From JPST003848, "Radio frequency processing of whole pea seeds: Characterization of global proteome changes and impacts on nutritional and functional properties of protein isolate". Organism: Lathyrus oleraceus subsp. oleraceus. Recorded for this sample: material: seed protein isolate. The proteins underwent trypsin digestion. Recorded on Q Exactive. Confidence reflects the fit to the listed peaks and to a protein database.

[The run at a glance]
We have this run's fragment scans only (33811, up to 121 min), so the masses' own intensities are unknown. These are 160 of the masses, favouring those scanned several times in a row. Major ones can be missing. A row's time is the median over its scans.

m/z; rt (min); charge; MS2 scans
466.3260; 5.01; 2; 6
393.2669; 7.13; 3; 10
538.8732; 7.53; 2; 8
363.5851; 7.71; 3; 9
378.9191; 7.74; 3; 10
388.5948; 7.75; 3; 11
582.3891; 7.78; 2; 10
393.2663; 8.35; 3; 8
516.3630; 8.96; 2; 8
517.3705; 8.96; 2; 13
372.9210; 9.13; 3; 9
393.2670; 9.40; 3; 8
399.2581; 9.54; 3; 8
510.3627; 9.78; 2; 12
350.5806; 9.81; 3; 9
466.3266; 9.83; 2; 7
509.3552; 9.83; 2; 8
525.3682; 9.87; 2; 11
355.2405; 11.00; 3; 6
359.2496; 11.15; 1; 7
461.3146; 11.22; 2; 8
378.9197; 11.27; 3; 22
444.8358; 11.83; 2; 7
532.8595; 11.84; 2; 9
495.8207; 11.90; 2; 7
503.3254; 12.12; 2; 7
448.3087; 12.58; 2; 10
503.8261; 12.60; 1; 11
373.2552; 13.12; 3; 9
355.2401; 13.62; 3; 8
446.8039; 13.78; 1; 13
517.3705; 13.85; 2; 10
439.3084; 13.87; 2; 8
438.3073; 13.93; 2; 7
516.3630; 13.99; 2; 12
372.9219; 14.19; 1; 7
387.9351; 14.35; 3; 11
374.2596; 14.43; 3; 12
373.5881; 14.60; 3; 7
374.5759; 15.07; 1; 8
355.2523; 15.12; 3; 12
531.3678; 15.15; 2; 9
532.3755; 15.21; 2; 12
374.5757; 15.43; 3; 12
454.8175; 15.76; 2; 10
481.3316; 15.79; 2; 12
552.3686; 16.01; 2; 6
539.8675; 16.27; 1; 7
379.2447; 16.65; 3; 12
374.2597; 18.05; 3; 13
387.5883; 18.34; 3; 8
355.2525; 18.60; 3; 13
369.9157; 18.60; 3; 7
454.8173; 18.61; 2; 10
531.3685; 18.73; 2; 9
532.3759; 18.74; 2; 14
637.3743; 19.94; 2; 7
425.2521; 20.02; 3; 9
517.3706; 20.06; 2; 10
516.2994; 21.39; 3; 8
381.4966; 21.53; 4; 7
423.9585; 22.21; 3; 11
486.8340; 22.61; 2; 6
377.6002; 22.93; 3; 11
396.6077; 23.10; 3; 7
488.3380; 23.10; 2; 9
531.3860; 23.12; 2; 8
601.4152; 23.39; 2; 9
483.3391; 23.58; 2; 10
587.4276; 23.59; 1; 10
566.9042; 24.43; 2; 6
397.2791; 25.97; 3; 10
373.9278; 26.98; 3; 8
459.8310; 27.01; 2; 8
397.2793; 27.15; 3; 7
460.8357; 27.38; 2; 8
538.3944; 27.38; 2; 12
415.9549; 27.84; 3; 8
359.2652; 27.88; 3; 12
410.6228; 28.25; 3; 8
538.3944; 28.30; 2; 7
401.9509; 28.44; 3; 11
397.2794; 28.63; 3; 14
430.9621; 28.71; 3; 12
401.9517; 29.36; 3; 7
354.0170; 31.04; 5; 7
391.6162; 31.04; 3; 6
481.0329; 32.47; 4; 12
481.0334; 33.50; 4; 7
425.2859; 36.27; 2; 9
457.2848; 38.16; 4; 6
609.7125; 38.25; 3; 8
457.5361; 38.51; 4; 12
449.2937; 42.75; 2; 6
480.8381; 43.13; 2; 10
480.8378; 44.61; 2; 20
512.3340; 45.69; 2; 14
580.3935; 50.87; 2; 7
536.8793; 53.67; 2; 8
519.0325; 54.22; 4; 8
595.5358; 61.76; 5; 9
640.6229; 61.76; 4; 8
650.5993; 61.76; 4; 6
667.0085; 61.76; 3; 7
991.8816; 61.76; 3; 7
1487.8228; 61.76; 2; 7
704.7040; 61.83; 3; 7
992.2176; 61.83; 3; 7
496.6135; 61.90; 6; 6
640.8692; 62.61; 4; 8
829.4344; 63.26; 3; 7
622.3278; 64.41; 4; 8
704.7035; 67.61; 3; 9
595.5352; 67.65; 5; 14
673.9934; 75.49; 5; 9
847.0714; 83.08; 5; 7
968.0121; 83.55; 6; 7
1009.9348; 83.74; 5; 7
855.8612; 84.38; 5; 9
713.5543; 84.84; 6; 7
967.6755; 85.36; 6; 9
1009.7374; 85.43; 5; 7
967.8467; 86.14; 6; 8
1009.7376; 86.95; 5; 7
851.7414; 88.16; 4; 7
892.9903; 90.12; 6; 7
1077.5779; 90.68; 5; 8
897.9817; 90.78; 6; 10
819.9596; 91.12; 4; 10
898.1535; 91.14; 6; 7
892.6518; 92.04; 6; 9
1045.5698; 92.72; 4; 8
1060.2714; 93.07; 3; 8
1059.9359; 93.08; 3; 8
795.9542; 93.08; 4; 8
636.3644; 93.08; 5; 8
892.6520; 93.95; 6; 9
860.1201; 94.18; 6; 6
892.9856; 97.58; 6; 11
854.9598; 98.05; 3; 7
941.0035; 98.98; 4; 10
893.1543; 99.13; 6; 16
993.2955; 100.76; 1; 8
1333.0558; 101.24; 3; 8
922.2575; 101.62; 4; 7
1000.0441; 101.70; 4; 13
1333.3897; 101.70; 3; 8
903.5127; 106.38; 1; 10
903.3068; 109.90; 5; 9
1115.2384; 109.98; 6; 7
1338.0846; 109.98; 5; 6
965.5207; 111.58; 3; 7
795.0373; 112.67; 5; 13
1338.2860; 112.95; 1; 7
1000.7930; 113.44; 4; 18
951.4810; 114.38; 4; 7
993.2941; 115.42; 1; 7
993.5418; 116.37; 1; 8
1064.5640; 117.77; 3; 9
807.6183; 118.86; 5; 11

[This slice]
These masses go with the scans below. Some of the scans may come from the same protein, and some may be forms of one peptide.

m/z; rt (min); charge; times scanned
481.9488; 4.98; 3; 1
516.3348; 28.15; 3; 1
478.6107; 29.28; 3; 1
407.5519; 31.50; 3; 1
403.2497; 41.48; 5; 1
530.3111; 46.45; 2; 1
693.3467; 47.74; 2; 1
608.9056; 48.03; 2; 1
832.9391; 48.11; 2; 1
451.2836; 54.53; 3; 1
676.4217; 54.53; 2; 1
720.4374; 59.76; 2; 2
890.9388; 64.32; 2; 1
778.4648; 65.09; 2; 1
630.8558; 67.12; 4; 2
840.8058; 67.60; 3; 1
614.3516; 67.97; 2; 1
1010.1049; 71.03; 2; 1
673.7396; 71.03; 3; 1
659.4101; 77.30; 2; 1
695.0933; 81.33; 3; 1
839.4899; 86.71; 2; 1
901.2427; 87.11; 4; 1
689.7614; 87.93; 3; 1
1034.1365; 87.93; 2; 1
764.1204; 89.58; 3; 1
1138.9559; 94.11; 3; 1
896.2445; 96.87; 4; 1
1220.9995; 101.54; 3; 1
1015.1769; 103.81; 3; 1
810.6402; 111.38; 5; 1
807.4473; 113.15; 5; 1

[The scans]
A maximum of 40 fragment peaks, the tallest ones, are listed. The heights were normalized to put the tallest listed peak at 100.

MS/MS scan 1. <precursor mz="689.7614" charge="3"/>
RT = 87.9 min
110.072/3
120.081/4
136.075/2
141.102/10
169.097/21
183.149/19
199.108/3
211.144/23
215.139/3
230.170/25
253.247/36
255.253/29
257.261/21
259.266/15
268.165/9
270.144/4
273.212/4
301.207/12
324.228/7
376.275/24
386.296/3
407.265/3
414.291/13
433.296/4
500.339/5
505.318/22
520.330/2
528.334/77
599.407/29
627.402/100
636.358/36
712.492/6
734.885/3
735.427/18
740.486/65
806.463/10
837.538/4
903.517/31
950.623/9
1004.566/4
Peak labels: {"376.28": "y(1)+", "505.32": "y(2)+", "636.36": "y(3)+", "735.43": "y(4)+", "806.46": "y(5)+", "903.52": "y(6)+", "1004.57": "y(7)+", "301.21": "b(1)+", "414.29": "b(2)+", "528.33": "b(3)+", "627.40": "b(4)+", "740.49": "b(5)+", "837.54": "b(6)+", "950.62": "b(7)+", "273.21": "a(1)+", "386.30": "a(2)+", "500.34": "a(3)+", "599.41": "a(4)+", "712.49": "a(5)+", "141.10": "internal PA-CO", "169.10": "internal PA", "183.15": "internal IP-CO", "199.11": "internal TP", "211.14": "internal IP", "215.14": "internal LT", "268.17": "internal PAV", "270.14": "internal TPA", "324.23": "internal IPL", "230.17": "intact tag"}
Call: [TMT6plex]-AINVIPLLTPAVMEK[TMT6plex]
Conf.: 99%

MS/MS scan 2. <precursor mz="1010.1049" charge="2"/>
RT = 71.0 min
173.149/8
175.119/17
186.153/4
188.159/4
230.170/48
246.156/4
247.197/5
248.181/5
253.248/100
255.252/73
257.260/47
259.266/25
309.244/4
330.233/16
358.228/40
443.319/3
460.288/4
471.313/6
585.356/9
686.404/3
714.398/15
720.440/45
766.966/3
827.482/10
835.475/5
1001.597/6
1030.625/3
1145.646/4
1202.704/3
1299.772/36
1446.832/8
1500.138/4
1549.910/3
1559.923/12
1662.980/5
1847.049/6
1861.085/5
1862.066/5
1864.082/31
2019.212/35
Peak labels: {"175.12": "y(1)+", "246.16": "y(2)+", "460.29": "y(4)+", "720.44": "y(6)+", "358.23": "b(1)+", "471.31": "b(2)+", "585.36": "b(3)+", "714.40": "b(4)+", "827.48": "b(5)+", "1299.77": "b(7)+", "1446.83": "b(8)+", "1559.92": "b(9)+", "330.23": "a(1)+", "443.32": "a(2)+", "686.40": "a(4)+", "1001.60": "precursor-NH3++", "2019.21": "precursor+", "230.17": "intact tag"}
Call: [TMT6plex]-QINEIK[TMT6plex]DFLLTAR
Conf.: 99%

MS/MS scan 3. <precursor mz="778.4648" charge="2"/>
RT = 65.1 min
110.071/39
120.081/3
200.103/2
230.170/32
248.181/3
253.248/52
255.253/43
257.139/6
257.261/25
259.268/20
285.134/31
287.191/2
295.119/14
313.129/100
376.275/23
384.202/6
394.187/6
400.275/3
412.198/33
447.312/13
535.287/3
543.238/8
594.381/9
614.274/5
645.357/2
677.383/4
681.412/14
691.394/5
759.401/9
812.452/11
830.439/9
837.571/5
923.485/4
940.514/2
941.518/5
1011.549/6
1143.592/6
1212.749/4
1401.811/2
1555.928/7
Peak labels: {"376.28": "y(1)+", "287.19": "b(1)+", "400.28": "b(2)+", "677.38": "b(4)+", "1555.93": "precursor+", "230.17": "intact tag"}
Call: [TMT6plex]-GLYNYLNLK[TMT6plex]
Conf.: 90%

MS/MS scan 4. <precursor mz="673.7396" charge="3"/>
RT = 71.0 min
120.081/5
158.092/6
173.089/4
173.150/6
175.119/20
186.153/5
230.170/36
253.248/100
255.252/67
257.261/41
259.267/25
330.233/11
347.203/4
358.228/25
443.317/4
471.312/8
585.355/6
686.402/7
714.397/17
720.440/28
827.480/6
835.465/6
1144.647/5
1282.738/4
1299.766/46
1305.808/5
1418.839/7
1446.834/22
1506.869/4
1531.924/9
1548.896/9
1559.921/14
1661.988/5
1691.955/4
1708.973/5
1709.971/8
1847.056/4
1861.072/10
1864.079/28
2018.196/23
The same neutral mass as scan 2, at another charge and at about the same time. Recurring here: scan 2's b(3)+, b(4)+, b(5)+, b(7)+, b(8)+, b(9)+, y(1)+ and y(6)+.
Peak labels: {"175.12": "y(1)+", "347.20": "y(3)+", "720.44": "y(6)+", "835.47": "y(7)+", "1305.81": "y(9)+", "1548.90": "y(11)+", "1661.99": "y(12)+", "358.23": "b(1)+", "471.31": "b(2)+", "585.36": "b(3)+", "714.40": "b(4)+", "827.48": "b(5)+", "1299.77": "b(7)+", "1446.83": "b(8)+", "1559.92": "b(9)+", "158.09": "y(1)-NH3+", "1282.74": "b(7)-NH3+", "330.23": "a(1)+", "443.32": "a(2)+", "686.40": "a(4)+", "1418.84": "a(8)+", "1531.92": "a(9)+", "120.08": "F immonium", "230.17": "intact tag"}
Call: [TMT6plex]-QINEIK[TMT6plex]DFLLTAR
Conf.: 99%

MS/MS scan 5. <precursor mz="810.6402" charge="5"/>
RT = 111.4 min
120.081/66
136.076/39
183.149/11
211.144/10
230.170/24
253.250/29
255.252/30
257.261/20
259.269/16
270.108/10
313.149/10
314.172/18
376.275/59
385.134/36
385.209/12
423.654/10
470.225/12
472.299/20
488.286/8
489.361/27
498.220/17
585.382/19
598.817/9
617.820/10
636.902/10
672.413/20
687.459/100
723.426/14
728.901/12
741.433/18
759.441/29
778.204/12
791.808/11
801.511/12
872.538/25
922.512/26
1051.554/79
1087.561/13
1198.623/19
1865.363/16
Peak labels: {"376.28": "y(1)+", "489.36": "y(2)+", "687.46": "y(4)+", "801.51": "y(5)+", "872.54": "y(6)+", "723.43": "y(11)++", "472.30": "b(2)+", "585.38": "b(3)+", "672.41": "b(4)+", "759.44": "b(5)+", "922.51": "b(6)+", "1051.55": "b(7)+", "1198.62": "b(8)+", "741.43": "b(5)-H2O+", "183.15": "internal IP-CO", "211.14": "internal IP", "270.11": "internal PGD", "313.15": "internal NPT", "314.17": "internal ALE", "385.13": "internal PGDD", "385.21": "internal ALEA", "498.22": "internal PGDDI", "120.08": "F immonium", "136.08": "Y immonium", "230.17": "intact tag"}
Call: [TMT6plex]-ELLSSYEFPGDDIPIVSGSALLALEALM[Oxidation]ANPTLK[TMT6plex]
Conf.: 90%

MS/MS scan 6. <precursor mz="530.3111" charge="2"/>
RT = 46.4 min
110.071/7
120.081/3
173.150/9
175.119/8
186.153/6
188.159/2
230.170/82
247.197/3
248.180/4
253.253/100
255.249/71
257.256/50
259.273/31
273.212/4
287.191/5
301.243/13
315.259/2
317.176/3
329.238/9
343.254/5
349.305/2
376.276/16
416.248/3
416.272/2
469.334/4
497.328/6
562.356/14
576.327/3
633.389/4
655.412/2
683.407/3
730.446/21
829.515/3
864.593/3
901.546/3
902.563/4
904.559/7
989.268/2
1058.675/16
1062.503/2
Peak labels: no ion series assigned
Call: no reliable match

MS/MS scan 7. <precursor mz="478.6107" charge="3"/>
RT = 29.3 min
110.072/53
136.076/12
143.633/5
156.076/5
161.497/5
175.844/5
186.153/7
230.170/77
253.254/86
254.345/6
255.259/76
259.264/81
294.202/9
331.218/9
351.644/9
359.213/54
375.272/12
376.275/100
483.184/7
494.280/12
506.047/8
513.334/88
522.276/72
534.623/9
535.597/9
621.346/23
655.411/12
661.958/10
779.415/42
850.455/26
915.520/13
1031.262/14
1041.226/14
Peak labels: {"376.28": "y(1)+", "513.33": "y(2)+", "655.41": "y(4)+", "359.21": "b(1)+", "522.28": "b(2)+", "621.35": "b(3)+", "779.42": "b(5)+", "850.46": "b(6)+", "331.22": "a(1)+", "494.28": "a(2)+", "110.07": "H immonium", "136.08": "Y immonium", "230.17": "intact tag"}
Call: [TMT6plex]-EYVTGAAHK[TMT6plex]
Conf.: 99%

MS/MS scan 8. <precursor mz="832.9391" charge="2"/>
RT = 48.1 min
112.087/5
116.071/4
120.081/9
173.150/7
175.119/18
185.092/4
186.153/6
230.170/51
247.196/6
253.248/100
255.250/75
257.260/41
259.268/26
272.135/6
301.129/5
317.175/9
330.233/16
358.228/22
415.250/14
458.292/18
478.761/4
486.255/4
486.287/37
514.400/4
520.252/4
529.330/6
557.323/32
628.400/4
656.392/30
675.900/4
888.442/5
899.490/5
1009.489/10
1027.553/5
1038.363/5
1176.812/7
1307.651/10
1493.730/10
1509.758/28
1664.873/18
Peak labels: {"175.12": "y(1)+", "1009.49": "y(9)+", "1307.65": "y(13)+", "358.23": "b(1)+", "415.25": "b(2)+", "486.29": "b(3)+", "557.32": "b(4)+", "656.39": "b(5)+", "899.49": "b(7)+", "1027.55": "b(9)+", "272.14": "y(2)-NH3+", "520.25": "y(4)-NH3+", "330.23": "a(1)+", "458.29": "a(3)+", "529.33": "a(4)+", "628.40": "a(5)+", "1664.87": "precursor+", "301.13": "internal WGG", "112.09": "R-NH3 immonium", "120.08": "F immonium", "230.17": "intact tag"}
Call: [TMT6plex]-QGAAVWGGATTFNR
Conf.: 99%

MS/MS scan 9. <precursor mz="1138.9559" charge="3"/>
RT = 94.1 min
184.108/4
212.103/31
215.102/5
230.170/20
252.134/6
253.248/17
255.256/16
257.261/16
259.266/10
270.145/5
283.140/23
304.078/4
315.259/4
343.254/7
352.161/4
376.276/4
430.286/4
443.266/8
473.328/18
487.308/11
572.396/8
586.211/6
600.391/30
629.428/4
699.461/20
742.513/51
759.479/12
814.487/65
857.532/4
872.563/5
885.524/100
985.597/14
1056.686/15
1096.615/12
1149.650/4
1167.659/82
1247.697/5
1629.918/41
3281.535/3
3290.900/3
Peak labels: {"376.28": "y(1)+", "473.33": "y(2)+", "629.43": "y(3)+", "742.51": "y(4)+", "857.53": "y(5)+", "985.60": "y(6)+", "1247.70": "y(8)+", "1629.92": "y(12)+", "343.25": "b(1)+", "430.29": "b(2)+", "487.31": "b(3)+", "600.39": "b(4)+", "699.46": "b(5)+", "814.49": "b(6)+", "885.52": "b(7)+", "1096.62": "b(9)+", "1167.66": "b(10)+", "1149.65": "b(10)-H2O+", "315.26": "a(1)+", "572.40": "a(4)+", "184.11": "internal PN-CO", "212.10": "internal PN", "215.10": "internal VD", "252.13": "internal PTA-H2O", "270.15": "internal PTA", "283.14": "internal APN", "230.17": "intact tag"}
Call: [+229.1629]-ISGIVDAPNAC[+45.9877]ATLAIPTAIFDQDIRPK[+229.1629]
Conf.: 90%

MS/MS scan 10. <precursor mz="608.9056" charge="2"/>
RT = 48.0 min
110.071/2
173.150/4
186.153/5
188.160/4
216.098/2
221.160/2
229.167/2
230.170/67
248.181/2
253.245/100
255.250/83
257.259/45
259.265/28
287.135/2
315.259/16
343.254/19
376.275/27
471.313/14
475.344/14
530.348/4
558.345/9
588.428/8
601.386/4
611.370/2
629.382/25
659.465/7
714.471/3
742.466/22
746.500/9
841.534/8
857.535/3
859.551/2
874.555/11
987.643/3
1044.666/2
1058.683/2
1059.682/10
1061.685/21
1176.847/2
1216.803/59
Peak labels: {"376.28": "y(1)+", "475.34": "y(2)+", "588.43": "y(3)+", "659.47": "y(4)+", "746.50": "y(5)+", "874.56": "y(6)+", "343.25": "b(1)+", "471.31": "b(2)+", "558.35": "b(3)+", "629.38": "b(4)+", "742.47": "b(5)+", "841.53": "b(6)+", "857.54": "y(6)-NH3+", "611.37": "b(4)-H2O+", "315.26": "a(1)+", "530.35": "a(3)+", "601.39": "a(4)+", "714.47": "a(5)+", "1216.80": "precursor+", "287.14": "internal QSA", "230.17": "intact tag"}
Call: [TMT6plex]-LQSALVK[TMT6plex]
Conf.: 99%

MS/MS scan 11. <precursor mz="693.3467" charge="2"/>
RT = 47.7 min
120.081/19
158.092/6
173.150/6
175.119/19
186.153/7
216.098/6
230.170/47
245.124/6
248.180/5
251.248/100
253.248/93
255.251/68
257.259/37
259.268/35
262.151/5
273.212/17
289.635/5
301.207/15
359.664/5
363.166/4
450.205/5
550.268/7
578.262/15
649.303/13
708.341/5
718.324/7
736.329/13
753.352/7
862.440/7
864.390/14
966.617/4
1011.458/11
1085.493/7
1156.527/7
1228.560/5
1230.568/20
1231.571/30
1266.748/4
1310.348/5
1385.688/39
Peak labels: {"175.12": "y(1)+", "262.15": "y(2)+", "1085.49": "y(9)+", "301.21": "b(1)+", "450.21": "b(2)+", "578.26": "b(3)+", "649.30": "b(4)+", "736.33": "b(5)+", "864.39": "b(6)+", "1011.46": "b(7)+", "158.09": "y(1)-NH3+", "245.12": "y(2)-NH3+", "718.32": "b(5)-H2O+", "273.21": "a(1)+", "550.27": "a(3)+", "708.34": "a(5)+", "1385.69": "precursor+", "363.17": "internal SQF", "120.08": "F immonium", "230.17": "intact tag"}
Call: [+229.1629]-AC[+45.9877]QASQFISR
Conf.: 90%

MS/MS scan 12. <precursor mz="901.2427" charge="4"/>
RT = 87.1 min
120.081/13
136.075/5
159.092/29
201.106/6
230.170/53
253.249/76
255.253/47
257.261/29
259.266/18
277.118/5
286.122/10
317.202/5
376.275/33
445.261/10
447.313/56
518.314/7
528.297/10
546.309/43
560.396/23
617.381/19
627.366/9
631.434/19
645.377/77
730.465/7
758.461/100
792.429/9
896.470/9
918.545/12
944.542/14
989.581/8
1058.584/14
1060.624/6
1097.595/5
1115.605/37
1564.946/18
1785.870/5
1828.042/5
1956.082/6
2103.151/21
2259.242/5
Peak labels: {"376.28": "y(1)+", "447.31": "y(2)+", "560.40": "y(3)+", "631.43": "y(4)+", "918.55": "y(7)+", "989.58": "y(8)+", "1060.62": "y(9)+", "1564.95": "y(11)+", "1956.08": "y(14)+", "2103.15": "y(15)+", "2259.24": "y(17)+", "317.20": "b(1)+", "445.26": "b(2)+", "546.31": "b(3)+", "645.38": "b(4)+", "758.46": "b(5)+", "944.54": "b(6)+", "1058.58": "b(7)+", "1115.61": "b(8)+", "528.30": "b(3)-H2O+", "627.37": "b(4)-H2O+", "1097.60": "b(8)-H2O+", "518.31": "a(3)+", "617.38": "a(4)+", "730.47": "a(5)+", "277.12": "internal FE", "286.12": "internal GPM", "120.08": "F immonium", "159.09": "W immonium", "230.17": "intact tag"}
Call: [TMT6plex]-SQTVIWNGPMGVFEFDK[TMT6plex]FAAGTEAIAK[TMT6plex]
Conf.: 99%

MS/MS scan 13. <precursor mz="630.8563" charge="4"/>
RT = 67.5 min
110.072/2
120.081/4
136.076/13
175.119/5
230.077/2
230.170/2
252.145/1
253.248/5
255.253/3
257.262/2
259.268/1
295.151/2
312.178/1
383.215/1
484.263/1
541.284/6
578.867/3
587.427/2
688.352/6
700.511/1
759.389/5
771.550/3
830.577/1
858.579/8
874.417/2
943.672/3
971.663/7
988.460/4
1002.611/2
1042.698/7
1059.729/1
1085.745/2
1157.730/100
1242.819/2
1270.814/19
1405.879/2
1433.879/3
Peak labels: {"175.12": "y(1)+", "312.18": "y(2)+", "383.22": "y(3)+", "484.26": "y(4)+", "541.28": "y(5)+", "688.35": "y(6)+", "759.39": "y(7)+", "874.42": "y(8)+", "988.46": "y(9)+", "587.43": "b(1)+", "700.51": "b(2)+", "771.55": "b(3)+", "858.58": "b(4)+", "971.66": "b(5)+", "1042.70": "b(6)+", "1157.73": "b(7)+", "1270.81": "b(8)+", "1433.88": "b(9)+", "295.15": "y(2)-NH3+", "943.67": "a(5)+", "1242.82": "a(8)+", "1405.88": "a(9)+", "230.08": "internal ND", "110.07": "H immonium", "120.08": "F immonium", "136.08": "Y immonium", "230.17": "intact tag"}
Call: [TMT6plex]-K[TMT6plex]LASLADLYVNDAFGTAHR
Conf.: 99%

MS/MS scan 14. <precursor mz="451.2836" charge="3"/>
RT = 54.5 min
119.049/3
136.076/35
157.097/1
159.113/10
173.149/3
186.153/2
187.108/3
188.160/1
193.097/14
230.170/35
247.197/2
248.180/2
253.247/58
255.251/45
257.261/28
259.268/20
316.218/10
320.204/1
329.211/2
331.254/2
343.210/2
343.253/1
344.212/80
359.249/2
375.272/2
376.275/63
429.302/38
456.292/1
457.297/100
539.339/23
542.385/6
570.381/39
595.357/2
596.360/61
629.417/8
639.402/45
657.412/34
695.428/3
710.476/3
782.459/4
Peak labels: {"376.28": "y(1)+", "539.34": "y(2)+", "596.36": "y(3)+", "695.43": "y(4)+", "782.46": "y(5)+", "344.21": "b(1)+", "457.30": "b(2)+", "570.38": "b(3)+", "657.41": "b(4)+", "359.25": "y(1)-NH3+", "639.40": "b(4)-H2O+", "316.22": "a(1)+", "429.30": "a(2)+", "542.39": "a(3)+", "629.42": "a(4)+", "157.10": "internal VG", "159.11": "internal SV-CO", "187.11": "internal SV", "136.08": "Y immonium", "230.17": "intact tag"}
Call: [TMT6plex]-NLLSVGYK[TMT6plex]
Conf.: 99%

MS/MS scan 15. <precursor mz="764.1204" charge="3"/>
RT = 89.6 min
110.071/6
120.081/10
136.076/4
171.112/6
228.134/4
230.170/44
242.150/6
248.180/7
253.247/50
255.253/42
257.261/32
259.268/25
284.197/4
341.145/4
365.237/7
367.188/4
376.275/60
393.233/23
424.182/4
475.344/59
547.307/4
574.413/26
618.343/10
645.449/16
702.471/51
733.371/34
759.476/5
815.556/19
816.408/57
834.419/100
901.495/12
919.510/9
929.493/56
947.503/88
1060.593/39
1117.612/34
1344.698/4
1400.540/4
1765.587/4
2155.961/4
Peak labels: {"376.28": "y(1)+", "475.34": "y(2)+", "574.41": "y(3)+", "645.45": "y(4)+", "702.47": "y(5)+", "815.56": "y(6)+", "393.23": "b(1)+", "547.31": "b(3)+", "618.34": "b(4)+", "733.37": "b(5)+", "834.42": "b(6)+", "947.50": "b(7)+", "1060.59": "b(8)+", "1117.61": "b(9)+", "816.41": "b(6)-H2O+", "929.49": "b(7)-H2O+", "1344.70": "b(12)-H2O+", "365.24": "a(1)+", "919.51": "a(7)+", "171.11": "internal LG", "228.13": "internal GAV", "242.15": "internal LGA", "284.20": "internal LLG", "341.15": "internal PGAD", "136.08": "Y immonium", "230.17": "intact tag"}
Call: [TMT6plex]-YPGADTLLGASSLLGAVVK[TMT6plex]
Conf.: 99%

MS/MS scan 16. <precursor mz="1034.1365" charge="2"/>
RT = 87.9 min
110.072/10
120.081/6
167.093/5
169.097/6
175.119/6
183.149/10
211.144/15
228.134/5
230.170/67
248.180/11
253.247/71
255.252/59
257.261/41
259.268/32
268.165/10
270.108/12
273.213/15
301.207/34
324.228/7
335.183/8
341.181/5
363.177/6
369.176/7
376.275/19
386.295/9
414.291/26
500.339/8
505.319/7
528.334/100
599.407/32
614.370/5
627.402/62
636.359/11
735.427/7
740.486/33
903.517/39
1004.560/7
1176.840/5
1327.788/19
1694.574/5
Same neutral mass as scan 1, at another charge and at about the same time. The peaks in common include that scan's b(4)+, b(5)+, y(1)+, y(2)+, y(3)+, y(4)+, y(6)+ and y(7)+.
Peak labels: {"376.28": "y(1)+", "505.32": "y(2)+", "636.36": "y(3)+", "735.43": "y(4)+", "903.52": "y(6)+", "1004.56": "y(7)+", "1327.79": "y(10)+", "301.21": "b(1)+", "414.29": "b(2)+", "528.33": "b(3)+", "627.40": "b(4)+", "740.49": "b(5)+", "273.21": "a(1)+", "386.30": "a(2)+", "500.34": "a(3)+", "599.41": "a(4)+", "169.10": "internal PA", "183.15": "internal IP-CO", "211.14": "internal IP", "228.13": "internal IN", "268.17": "internal PAV", "324.23": "internal IPL", "230.17": "intact tag"}
Call: [TMT6plex]-AINVIPLLTPAVMEK[TMT6plex]
Conf.: 99%

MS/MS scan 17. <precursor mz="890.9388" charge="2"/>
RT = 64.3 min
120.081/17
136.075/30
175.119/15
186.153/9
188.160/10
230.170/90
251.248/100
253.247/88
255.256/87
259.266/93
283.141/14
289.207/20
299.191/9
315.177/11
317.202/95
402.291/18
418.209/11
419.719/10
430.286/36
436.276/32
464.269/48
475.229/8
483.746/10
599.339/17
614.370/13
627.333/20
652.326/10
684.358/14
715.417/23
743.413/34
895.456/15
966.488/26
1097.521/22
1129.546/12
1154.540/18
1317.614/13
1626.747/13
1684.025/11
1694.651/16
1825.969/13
Peak labels: {"175.12": "y(1)+", "652.33": "y(6)+", "1097.52": "y(11)+", "1154.54": "y(12)+", "1317.61": "y(13)+", "317.20": "b(1)+", "464.27": "b(2)+", "627.33": "b(3)+", "684.36": "b(4)+", "895.46": "b(7)+", "966.49": "b(8)+", "1129.55": "b(9)+", "289.21": "a(1)+", "436.28": "a(2)+", "599.34": "a(3)+", "283.14": "internal PGGA", "120.08": "F immonium", "136.08": "Y immonium", "230.17": "intact tag"}
Call: [TMT6plex]-SFYGPGGAYAMFAGR
Conf.: 99%

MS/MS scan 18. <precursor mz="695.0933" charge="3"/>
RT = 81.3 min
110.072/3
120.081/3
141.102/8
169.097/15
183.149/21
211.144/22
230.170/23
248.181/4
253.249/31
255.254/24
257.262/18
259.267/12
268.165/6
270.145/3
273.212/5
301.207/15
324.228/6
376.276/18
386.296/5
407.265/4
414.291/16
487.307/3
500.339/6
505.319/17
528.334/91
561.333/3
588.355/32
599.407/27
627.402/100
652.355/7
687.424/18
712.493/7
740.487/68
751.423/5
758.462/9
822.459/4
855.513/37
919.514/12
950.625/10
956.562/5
Relative to scan 1, this peptide measures about 16.00 Da heavier. Shared peaks include scan 1's b(1)+, b(2)+, b(3)+, b(4)+, b(5)+, b(7)+, y(1)+ and y(2)+. Shifted by that mass: that scan's y(3)+ to 652.36, y(4)+ to 751.42, y(5)+ to 822.46, y(6)+ to 919.51.
Peak labels: {"376.28": "y(1)+", "505.32": "y(2)+", "652.36": "y(3)+", "751.42": "y(4)+", "822.46": "y(5)+", "919.51": "y(6)+", "301.21": "b(1)+", "414.29": "b(2)+", "528.33": "b(3)+", "627.40": "b(4)+", "740.49": "b(5)+", "950.63": "b(7)+", "487.31": "y(2)-H2O+", "588.36": "y(3)-CH4SO+", "687.42": "y(4)-CH4SO+", "758.46": "y(5)-CH4SO+", "855.51": "y(6)-CH4SO+", "956.56": "y(7)-CH4SO+", "273.21": "a(1)+", "386.30": "a(2)+", "500.34": "a(3)+", "599.41": "a(4)+", "712.49": "a(5)+", "141.10": "internal PA-CO", "169.10": "internal PA", "183.15": "internal IP-CO", "211.14": "internal IP", "268.17": "internal PAV", "270.15": "internal TPA", "324.23": "internal IPL", "230.17": "intact tag"}
Call: [TMT6plex]-AINVIPLLTPAVM[Oxidation]EK[TMT6plex]
Conf.: 99%

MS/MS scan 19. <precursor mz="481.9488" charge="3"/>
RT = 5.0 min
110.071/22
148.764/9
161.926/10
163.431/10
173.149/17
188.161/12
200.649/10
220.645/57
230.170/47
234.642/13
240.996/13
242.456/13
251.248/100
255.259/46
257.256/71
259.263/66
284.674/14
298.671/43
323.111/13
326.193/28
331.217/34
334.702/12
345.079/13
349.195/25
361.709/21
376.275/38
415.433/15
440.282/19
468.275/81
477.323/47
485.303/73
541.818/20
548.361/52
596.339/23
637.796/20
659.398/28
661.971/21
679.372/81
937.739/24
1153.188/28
Peak labels: {"376.28": "y(1)+", "477.32": "y(2)+", "548.36": "y(3)+", "326.19": "y(7)+++", "331.22": "b(1)+", "468.28": "b(2)+", "234.64": "b(2)++", "596.34": "b(3)+", "298.67": "b(3)++", "349.20": "b(4)++", "659.40": "y(4)-NH3+", "679.37": "b(4)-H2O+", "440.28": "a(2)+", "110.07": "H immonium", "230.17": "intact tag"}
Call: [TMT6plex]-THQTAQATK[TMT6plex]
Conf.: 99%

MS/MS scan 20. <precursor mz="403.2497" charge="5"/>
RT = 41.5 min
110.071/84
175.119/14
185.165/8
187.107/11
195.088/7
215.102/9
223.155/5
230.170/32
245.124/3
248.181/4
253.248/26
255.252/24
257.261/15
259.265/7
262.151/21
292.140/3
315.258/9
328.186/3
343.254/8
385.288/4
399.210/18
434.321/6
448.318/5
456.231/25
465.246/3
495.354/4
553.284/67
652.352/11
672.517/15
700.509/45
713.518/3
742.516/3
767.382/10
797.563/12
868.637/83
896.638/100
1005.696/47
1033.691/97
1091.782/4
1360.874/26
Peak labels: {"175.12": "y(1)+", "262.15": "y(2)+", "399.21": "y(3)+", "456.23": "y(4)+", "553.28": "y(5)+", "652.35": "y(6)+", "767.38": "y(7)+", "343.25": "b(1)+", "700.51": "b(2)+", "797.56": "b(3)+", "896.64": "b(4)+", "1033.69": "b(5)+", "1360.87": "b(8)+", "245.12": "y(2)-NH3+", "315.26": "a(1)+", "672.52": "a(2)+", "868.64": "a(4)+", "1005.70": "a(5)+", "187.11": "internal VD-CO", "195.09": "internal GH", "215.10": "internal VD", "292.14": "internal PGH", "328.19": "internal IVD", "465.25": "internal HIVD", "110.07": "H immonium", "230.17": "intact tag"}
Call: [TMT6plex]-IK[TMT6plex]PVHIVDVPGHSR
Conf.: 99%

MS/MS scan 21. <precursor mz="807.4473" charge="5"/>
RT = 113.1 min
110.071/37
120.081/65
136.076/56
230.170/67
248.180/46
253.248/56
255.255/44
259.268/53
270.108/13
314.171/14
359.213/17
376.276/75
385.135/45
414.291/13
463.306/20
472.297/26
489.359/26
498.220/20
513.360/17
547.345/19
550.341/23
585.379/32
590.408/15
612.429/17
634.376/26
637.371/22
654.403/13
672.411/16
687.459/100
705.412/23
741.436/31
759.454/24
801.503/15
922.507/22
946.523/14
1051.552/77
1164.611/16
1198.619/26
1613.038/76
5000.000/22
Compared with scan 5, this peptide measures about 15.96 Da lighter. Recurring here: that scan's b(4)+, b(6)+, b(7)+, b(8)+, y(1)+, y(2)+, y(4)+ and y(5)+.
Peak labels: {"376.28": "y(1)+", "489.36": "y(2)+", "590.41": "y(3)+", "687.46": "y(4)+", "801.50": "y(5)+", "359.21": "b(1)+", "472.30": "b(2)+", "585.38": "b(3)+", "672.41": "b(4)+", "922.51": "b(6)+", "1051.55": "b(7)+", "1198.62": "b(8)+", "654.40": "b(4)-H2O+", "741.44": "b(5)-H2O+", "270.11": "internal PGD", "314.17": "internal ALE", "385.14": "internal PGDD", "498.22": "internal PGDDI", "120.08": "F immonium", "136.08": "Y immonium", "230.17": "intact tag"}
Call: [TMT6plex]-ELLSSYEFPGDDIPIVSGSALLALEALMANPTLK[TMT6plex]
Conf.: 90%

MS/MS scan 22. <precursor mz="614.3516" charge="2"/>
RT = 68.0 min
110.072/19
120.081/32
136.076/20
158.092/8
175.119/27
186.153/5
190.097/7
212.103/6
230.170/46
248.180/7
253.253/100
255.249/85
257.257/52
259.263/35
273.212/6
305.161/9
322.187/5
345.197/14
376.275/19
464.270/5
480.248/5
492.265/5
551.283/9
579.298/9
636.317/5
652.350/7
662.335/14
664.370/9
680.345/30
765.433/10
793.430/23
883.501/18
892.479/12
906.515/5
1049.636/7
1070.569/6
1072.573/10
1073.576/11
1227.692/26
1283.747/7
Peak labels: {"175.12": "y(1)+", "322.19": "y(2)+", "883.50": "y(7)+", "345.20": "b(1)+", "492.27": "b(2)+", "579.30": "b(3)+", "680.35": "b(4)+", "793.43": "b(5)+", "906.52": "b(6)+", "158.09": "y(1)-NH3+", "305.16": "y(2)-NH3+", "662.34": "b(4)-H2O+", "464.27": "a(2)+", "652.35": "a(4)+", "765.43": "a(5)+", "1227.69": "precursor+", "120.08": "F immonium", "230.17": "intact tag"}
Call: [TMT6plex]-DFSTLIFR
Conf.: 99%

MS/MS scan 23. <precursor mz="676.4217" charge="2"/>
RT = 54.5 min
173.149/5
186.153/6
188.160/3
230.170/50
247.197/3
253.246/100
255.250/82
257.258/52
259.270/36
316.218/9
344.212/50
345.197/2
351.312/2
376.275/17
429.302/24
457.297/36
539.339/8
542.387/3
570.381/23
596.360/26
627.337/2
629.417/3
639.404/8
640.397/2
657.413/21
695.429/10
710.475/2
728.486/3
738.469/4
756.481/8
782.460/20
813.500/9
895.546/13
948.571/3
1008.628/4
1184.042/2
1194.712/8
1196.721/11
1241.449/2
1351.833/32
Same neutral mass as scan 14, at another charge and at about the same time. Shared peaks include that scan's b(2)+, b(3)+, b(4)+, y(1)+, y(2)+, y(3)+, y(4)+ and y(5)+.
Peak labels: {"376.28": "y(1)+", "539.34": "y(2)+", "596.36": "y(3)+", "695.43": "y(4)+", "782.46": "y(5)+", "895.55": "y(6)+", "1008.63": "y(7)+", "344.21": "b(1)+", "457.30": "b(2)+", "570.38": "b(3)+", "657.41": "b(4)+", "756.48": "b(5)+", "813.50": "b(6)+", "639.40": "b(4)-H2O+", "738.47": "b(5)-H2O+", "316.22": "a(1)+", "429.30": "a(2)+", "542.39": "a(3)+", "629.42": "a(4)+", "728.49": "a(5)+", "1351.83": "precursor+", "230.17": "intact tag"}
Call: [TMT6plex]-NLLSVGYK[TMT6plex]
Conf.: 99%

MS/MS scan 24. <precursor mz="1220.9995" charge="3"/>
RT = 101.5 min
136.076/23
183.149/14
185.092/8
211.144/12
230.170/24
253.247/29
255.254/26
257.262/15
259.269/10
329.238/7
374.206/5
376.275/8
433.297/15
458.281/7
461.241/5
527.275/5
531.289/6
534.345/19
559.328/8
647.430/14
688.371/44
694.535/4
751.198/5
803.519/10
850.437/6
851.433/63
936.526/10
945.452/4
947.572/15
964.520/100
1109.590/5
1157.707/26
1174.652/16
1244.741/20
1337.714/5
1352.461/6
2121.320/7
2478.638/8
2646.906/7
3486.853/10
Peak labels: {"376.28": "y(1)+", "433.30": "y(2)+", "534.35": "y(3)+", "647.43": "y(4)+", "803.52": "y(6)+", "947.57": "y(8)+", "1157.71": "y(10)+", "1244.74": "y(11)+", "329.24": "b(1)+", "458.28": "b(2)+", "559.33": "b(3)+", "688.37": "b(4)+", "851.43": "b(5)+", "964.52": "b(6)+", "1174.65": "b(8)+", "1337.71": "b(9)+", "936.53": "a(6)+", "183.15": "internal LP-CO", "185.09": "internal SP", "211.14": "internal LP", "374.21": "internal YLP", "461.24": "internal PLYS", "136.08": "Y immonium", "230.17": "intact tag"}
Call: [TMT6plex]-VETEYLPLYSTYGLGLTTWSPLGSGVLTGK[TMT6plex]
Conf.: 99%

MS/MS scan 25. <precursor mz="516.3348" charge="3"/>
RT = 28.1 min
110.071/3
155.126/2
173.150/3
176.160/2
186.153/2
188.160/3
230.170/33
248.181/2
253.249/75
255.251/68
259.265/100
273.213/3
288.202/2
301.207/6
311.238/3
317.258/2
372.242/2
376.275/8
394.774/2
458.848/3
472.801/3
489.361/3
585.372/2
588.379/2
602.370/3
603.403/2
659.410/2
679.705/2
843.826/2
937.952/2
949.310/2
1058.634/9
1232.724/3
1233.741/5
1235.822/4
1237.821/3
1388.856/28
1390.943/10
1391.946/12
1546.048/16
Peak labels: {"376.28": "y(1)+", "489.36": "y(2)+", "603.40": "y(3)+", "588.38": "y(6)++", "301.21": "b(1)+", "372.24": "b(2)+", "472.80": "b(5)++", "1058.63": "b(6)+", "273.21": "a(1)+", "230.17": "intact tag"}
Call: [TMT6plex]-AAK[TMT6plex]SQNLK[TMT6plex]
Conf.: 85%

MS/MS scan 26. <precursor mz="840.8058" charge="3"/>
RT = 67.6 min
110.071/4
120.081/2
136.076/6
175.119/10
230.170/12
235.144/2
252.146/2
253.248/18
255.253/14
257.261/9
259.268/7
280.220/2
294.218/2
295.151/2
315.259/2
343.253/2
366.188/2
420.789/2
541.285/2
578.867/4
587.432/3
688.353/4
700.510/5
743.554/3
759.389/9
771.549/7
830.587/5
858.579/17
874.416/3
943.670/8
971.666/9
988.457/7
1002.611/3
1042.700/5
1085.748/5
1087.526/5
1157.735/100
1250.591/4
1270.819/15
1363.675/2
Same neutral mass as scan 13, in a different charge state and at about the same time. The peaks in common include scan 13's b(7)+, b(8)+, y(1)+, y(5)+, y(6)+, y(7)+, y(8)+ and y(9)+.
Peak labels: {"175.12": "y(1)+", "541.29": "y(5)+", "688.35": "y(6)+", "759.39": "y(7)+", "874.42": "y(8)+", "988.46": "y(9)+", "1087.53": "y(10)+", "1250.59": "y(11)+", "1363.68": "y(12)+", "587.43": "b(1)+", "294.22": "b(1)++", "700.51": "b(2)+", "771.55": "b(3)+", "858.58": "b(4)+", "971.67": "b(5)+", "1042.70": "b(6)+", "1157.74": "b(7)+", "1270.82": "b(8)+", "295.15": "y(2)-NH3+", "366.19": "y(3)-NH3+", "420.79": "b(4)-H2O++", "743.55": "a(3)+", "830.59": "a(4)+", "943.67": "a(5)+", "110.07": "H immonium", "120.08": "F immonium", "136.08": "Y immonium", "230.17": "intact tag"}
Call: [TMT6plex]-K[TMT6plex]LASLADLYVNDAFGTAHR
Conf.: 99%

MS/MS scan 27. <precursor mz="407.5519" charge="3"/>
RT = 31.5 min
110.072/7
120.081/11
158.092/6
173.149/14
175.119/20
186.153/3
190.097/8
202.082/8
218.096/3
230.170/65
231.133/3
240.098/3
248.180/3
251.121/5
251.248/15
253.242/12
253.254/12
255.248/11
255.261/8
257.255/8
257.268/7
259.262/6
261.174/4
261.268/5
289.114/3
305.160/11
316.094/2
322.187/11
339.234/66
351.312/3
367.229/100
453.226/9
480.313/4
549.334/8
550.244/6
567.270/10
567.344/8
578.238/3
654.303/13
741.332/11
Peak labels: {"175.12": "y(1)+", "322.19": "y(2)+", "453.23": "y(3)+", "567.27": "y(4)+", "654.30": "y(5)+", "741.33": "y(6)+", "367.23": "b(1)+", "480.31": "b(2)+", "567.34": "b(3)+", "158.09": "y(1)-NH3+", "305.16": "y(2)-NH3+", "550.24": "y(4)-NH3+", "549.33": "b(3)-H2O+", "339.23": "a(1)+", "202.08": "internal SN", "289.11": "internal SSN", "110.07": "H immonium", "120.08": "F immonium", "230.17": "intact tag"}
Call: [TMT6plex]-HLSSNMFR
Conf.: 99%

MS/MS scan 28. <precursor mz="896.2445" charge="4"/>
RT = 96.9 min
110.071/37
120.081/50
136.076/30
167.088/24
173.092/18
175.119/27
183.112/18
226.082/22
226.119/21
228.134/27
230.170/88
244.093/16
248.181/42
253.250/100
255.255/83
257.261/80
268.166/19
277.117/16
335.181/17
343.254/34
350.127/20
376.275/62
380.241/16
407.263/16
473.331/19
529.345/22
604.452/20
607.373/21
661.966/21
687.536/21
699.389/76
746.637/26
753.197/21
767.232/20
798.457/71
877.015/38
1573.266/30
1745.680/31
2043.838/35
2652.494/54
Peak labels: no ion series assigned
Call: unknown

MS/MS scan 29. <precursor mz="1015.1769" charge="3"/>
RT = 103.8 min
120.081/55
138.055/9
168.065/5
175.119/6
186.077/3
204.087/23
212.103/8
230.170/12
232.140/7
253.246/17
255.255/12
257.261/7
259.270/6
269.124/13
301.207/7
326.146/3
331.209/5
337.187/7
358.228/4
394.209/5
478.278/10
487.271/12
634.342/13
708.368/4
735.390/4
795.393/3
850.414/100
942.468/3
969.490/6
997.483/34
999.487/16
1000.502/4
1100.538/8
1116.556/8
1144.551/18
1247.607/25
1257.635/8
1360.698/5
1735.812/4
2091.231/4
Peak labels: {"175.12": "y(1)+", "232.14": "y(2)+", "331.21": "y(3)+", "478.28": "y(4)+", "708.37": "y(6)+", "795.39": "y(7)+", "942.47": "y(8)+", "999.49": "y(9)+", "1100.54": "y(10)+", "1247.61": "y(11)+", "1360.70": "y(12)+", "301.21": "b(1)+", "358.23": "b(2)+", "487.27": "b(3)+", "634.34": "b(4)+", "735.39": "b(5)+", "850.41": "b(6)+", "997.48": "b(7)+", "1144.55": "b(8)+", "1257.64": "b(9)+", "969.49": "a(7)+", "1116.56": "a(8)+", "212.10": "internal PN", "269.12": "internal GPN", "326.15": "internal GPNG", "120.08": "F immonium", "230.17": "intact tag"}
Call: [TMT6plex]-AGEFTDFFLTGPNGIFTGFSTEFVGR
Conf.: 99%

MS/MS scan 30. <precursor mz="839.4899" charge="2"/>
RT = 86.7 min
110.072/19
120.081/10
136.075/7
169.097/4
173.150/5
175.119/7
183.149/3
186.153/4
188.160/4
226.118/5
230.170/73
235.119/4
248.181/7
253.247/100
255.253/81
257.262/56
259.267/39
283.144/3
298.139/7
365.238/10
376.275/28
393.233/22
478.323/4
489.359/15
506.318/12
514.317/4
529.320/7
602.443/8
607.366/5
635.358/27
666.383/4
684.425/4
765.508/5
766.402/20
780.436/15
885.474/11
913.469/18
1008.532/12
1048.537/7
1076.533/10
Peak labels: {"376.28": "y(1)+", "489.36": "y(2)+", "602.44": "y(3)+", "765.51": "y(4)+", "393.23": "b(1)+", "506.32": "b(2)+", "635.36": "b(3)+", "766.40": "b(4)+", "913.47": "b(5)+", "1076.53": "b(6)+", "365.24": "a(1)+", "478.32": "a(2)+", "607.37": "a(3)+", "885.47": "a(5)+", "1048.54": "a(6)+", "120.08": "F immonium", "136.08": "Y immonium", "230.17": "intact tag"}
Call: [TMT6plex]-YLEMFYILK[TMT6plex]
Conf.: 99%

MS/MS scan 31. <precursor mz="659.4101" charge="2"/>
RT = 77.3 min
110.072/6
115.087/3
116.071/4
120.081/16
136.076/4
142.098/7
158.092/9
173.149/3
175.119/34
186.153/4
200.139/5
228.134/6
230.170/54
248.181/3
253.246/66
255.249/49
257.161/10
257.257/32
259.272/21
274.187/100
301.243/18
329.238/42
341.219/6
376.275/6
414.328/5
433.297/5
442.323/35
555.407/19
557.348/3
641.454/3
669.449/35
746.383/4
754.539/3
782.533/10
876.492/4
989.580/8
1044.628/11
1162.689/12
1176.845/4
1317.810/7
Peak labels: {"175.12": "y(1)+", "274.19": "y(2)+", "876.49": "y(7)+", "989.58": "y(8)+", "329.24": "b(1)+", "442.32": "b(2)+", "555.41": "b(3)+", "669.45": "b(4)+", "782.53": "b(5)+", "1044.63": "b(7)+", "158.09": "y(1)-NH3+", "257.16": "y(2)-NH3+", "746.38": "y(6)-NH3+", "301.24": "a(1)+", "414.33": "a(2)+", "641.45": "a(4)+", "754.54": "a(5)+", "1317.81": "precursor+", "200.14": "internal IN-CO", "228.13": "internal IN", "341.22": "internal IIN", "120.08": "F immonium", "230.17": "intact tag"}
Call: [TMT6plex]-VIINIFDVR
Conf.: 99%

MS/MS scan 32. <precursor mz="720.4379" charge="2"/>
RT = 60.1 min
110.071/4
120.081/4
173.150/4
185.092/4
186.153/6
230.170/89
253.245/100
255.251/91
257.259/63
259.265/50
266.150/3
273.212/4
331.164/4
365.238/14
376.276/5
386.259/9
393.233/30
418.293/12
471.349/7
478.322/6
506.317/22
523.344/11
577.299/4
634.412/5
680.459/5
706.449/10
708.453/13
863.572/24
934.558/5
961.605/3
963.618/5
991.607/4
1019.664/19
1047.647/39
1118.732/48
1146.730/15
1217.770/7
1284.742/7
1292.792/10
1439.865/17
Peak labels: {"577.30": "y(6)+", "934.56": "y(7)+", "393.23": "b(1)+", "506.32": "b(2)+", "863.57": "b(3)+", "1146.73": "b(6)+", "1217.77": "b(7)+", "365.24": "a(1)+", "478.32": "a(2)+", "1118.73": "a(6)+", "1439.87": "precursor+", "120.08": "F immonium", "230.17": "intact tag"}
Call: [TMT6plex]-YLK[TMT6plex]PSVAGF
Conf.: 99%

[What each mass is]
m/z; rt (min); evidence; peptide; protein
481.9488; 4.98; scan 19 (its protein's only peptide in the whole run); [TMT6plex]-THQTAQATK[TMT6plex]; Uncharacterized protein (A0A9D4W108) (rests on one peptide)
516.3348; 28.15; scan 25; [TMT6plex]-AAK[TMT6plex]SQNLK[TMT6plex]; Uncharacterized protein (A0A9D5AKI1)
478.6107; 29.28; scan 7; [TMT6plex]-EYVTGAAHK[TMT6plex]; Uncharacterized protein (A0A9D5AKI1)
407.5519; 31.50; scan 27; [TMT6plex]-HLSSNMFR; SUS2
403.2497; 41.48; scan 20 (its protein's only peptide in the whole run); [TMT6plex]-IK[TMT6plex]PVHIVDVPGHSR; Signal recognition particle receptor subunit beta (A0A9D5B5M0) (rests on one peptide)
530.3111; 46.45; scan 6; unlabelled; -
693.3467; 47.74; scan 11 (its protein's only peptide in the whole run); [+229.1629]-AC[+45.9877]QASQFISR; Mitochondrial ATP synthase subunit G protein (A0A9D4ZUL7) (rests on one peptide)
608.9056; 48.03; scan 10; [TMT6plex]-LQSALVK[TMT6plex]; SUS2
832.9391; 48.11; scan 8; [TMT6plex]-QGAAVWGGATTFNR; Eukaryotic translation initiation factor 3 subunit B (A0A9D4WLU4)
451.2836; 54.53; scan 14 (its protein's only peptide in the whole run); [TMT6plex]-NLLSVGYK[TMT6plex]; 14-3-3 domain-containing protein (A0A9D4X6D3) (rests on one peptide)
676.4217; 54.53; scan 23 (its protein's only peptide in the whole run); [TMT6plex]-NLLSVGYK[TMT6plex]; 14-3-3 domain-containing protein (A0A9D4X6D3) (rests on one peptide)
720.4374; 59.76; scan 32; [TMT6plex]-YLK[TMT6plex]PSVAGF; Phosphoglycerate kinase (A0A9D5BBA5)
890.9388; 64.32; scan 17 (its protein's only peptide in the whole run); [TMT6plex]-SFYGPGGAYAMFAGR; Bifunctional protein GlmU (A0A9D4WLX3) (rests on one peptide)
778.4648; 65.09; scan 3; [TMT6plex]-GLYNYLNLK[TMT6plex]; Cytochrome P450 (A0A9D4XK08)
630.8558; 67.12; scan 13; [TMT6plex]-K[TMT6plex]LASLADLYVNDAFGTAHR; Phosphoglycerate kinase (A0A9D5BBA5)
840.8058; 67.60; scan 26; [TMT6plex]-K[TMT6plex]LASLADLYVNDAFGTAHR; Phosphoglycerate kinase (A0A9D5BBA5)
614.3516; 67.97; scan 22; [TMT6plex]-DFSTLIFR; Cytochrome P450 (A0A9D4XK08)
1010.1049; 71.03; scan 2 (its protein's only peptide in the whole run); [TMT6plex]-QINEIK[TMT6plex]DFLLTAR; 60S ribosomal protein L38 (A0A9D5BPI7) (rests on one peptide)
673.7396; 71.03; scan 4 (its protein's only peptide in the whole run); [TMT6plex]-QINEIK[TMT6plex]DFLLTAR; 60S ribosomal protein L38 (A0A9D5BPI7) (rests on one peptide)
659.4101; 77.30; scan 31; [TMT6plex]-VIINIFDVR; Eukaryotic translation initiation factor 3 subunit B (A0A9D4WLU4)
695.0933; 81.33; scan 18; [TMT6plex]-AINVIPLLTPAVM[Oxidation]EK[TMT6plex]; Probable voltage-gated potassium channel subunit beta (A0A9D4W4P0)
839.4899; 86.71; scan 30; [TMT6plex]-YLEMFYILK[TMT6plex]; SUS2
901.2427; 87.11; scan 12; [TMT6plex]-SQTVIWNGPMGVFEFDK[TMT6plex]FAAGTEAIAK[TMT6plex]; Phosphoglycerate kinase (A0A9D5BBA5)
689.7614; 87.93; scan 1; [TMT6plex]-AINVIPLLTPAVMEK[TMT6plex]; Probable voltage-gated potassium channel subunit beta (A0A9D4W4P0)
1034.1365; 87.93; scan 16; [TMT6plex]-AINVIPLLTPAVMEK[TMT6plex]; Probable voltage-gated potassium channel subunit beta (A0A9D4W4P0)
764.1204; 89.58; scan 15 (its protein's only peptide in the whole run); [TMT6plex]-YPGADTLLGASSLLGAVVK[TMT6plex]; Uncharacterized protein (A0A9D4VPY6) (rests on one peptide)
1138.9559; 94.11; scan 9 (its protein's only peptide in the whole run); [+229.1629]-ISGIVDAPNAC[+45.9877]ATLAIPTAIFDQDIRPK[+229.1629]; Formamidase (A0A9D4XB55) (rests on one peptide)
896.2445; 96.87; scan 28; unlabelled; -
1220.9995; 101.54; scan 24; [TMT6plex]-VETEYLPLYSTYGLGLTTWSPLGSGVLTGK[TMT6plex]; Probable voltage-gated potassium channel subunit beta (A0A9D4W4P0)
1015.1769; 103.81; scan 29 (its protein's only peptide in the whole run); [TMT6plex]-AGEFTDFFLTGPNGIFTGFSTEFVGR; Cupin type-1 domain-containing protein (A0A9D5A2S6) (rests on one peptide)
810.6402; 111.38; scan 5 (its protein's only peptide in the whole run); [TMT6plex]-ELLSSYEFPGDDIPIVSGSALLALEALM[Oxidation]ANPTLK[TMT6plex]; tufA (rests on one peptide)
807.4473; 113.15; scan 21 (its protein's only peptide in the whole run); [TMT6plex]-ELLSSYEFPGDDIPIVSGSALLALEALMANPTLK[TMT6plex]; tufA (rests on one peptide)

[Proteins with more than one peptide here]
- Scans 1, 16, 18 and 24: 2 peptides of Probable voltage-gated potassium channel subunit beta (KIW84_061311, A0A9D4W4P0). These scans cover residues 189-218 and 298-312 of its 328 residues.
- Scans 3 and 22: 2 peptides of Cytochrome P450 (KIW84_045014, A0A9D4XK08). These scans cover residues 99-107 and 140-147 of its 502 residues.
- Scans 7 and 25: 2 peptides of Uncharacterized protein (KIW84_040763, A0A9D5AKI1). These scans cover residues 204-212 and 441-448 of its 460 residues.
- Scans 8 and 31: 2 peptides of Eukaryotic translation initiation factor 3 subunit B (KIW84_051174, A0A9D4WLU4). These scans cover residues 234-247 and 285-293 of its 719 residues.
- Scans 10, 27 and 30: 3 peptides of Sucrose synthase 2 (SUS2, O24301). These scans cover residues 166-173, 207-213 and 788-796 of its 809 residues.
- Scans 12, 13, 26 and 32: 3 peptides of Phosphoglycerate kinase (KIW84_010284, A0A9D5BBA5). These scans cover residues 231-249, 260-268 and 409-435 of its 495 residues.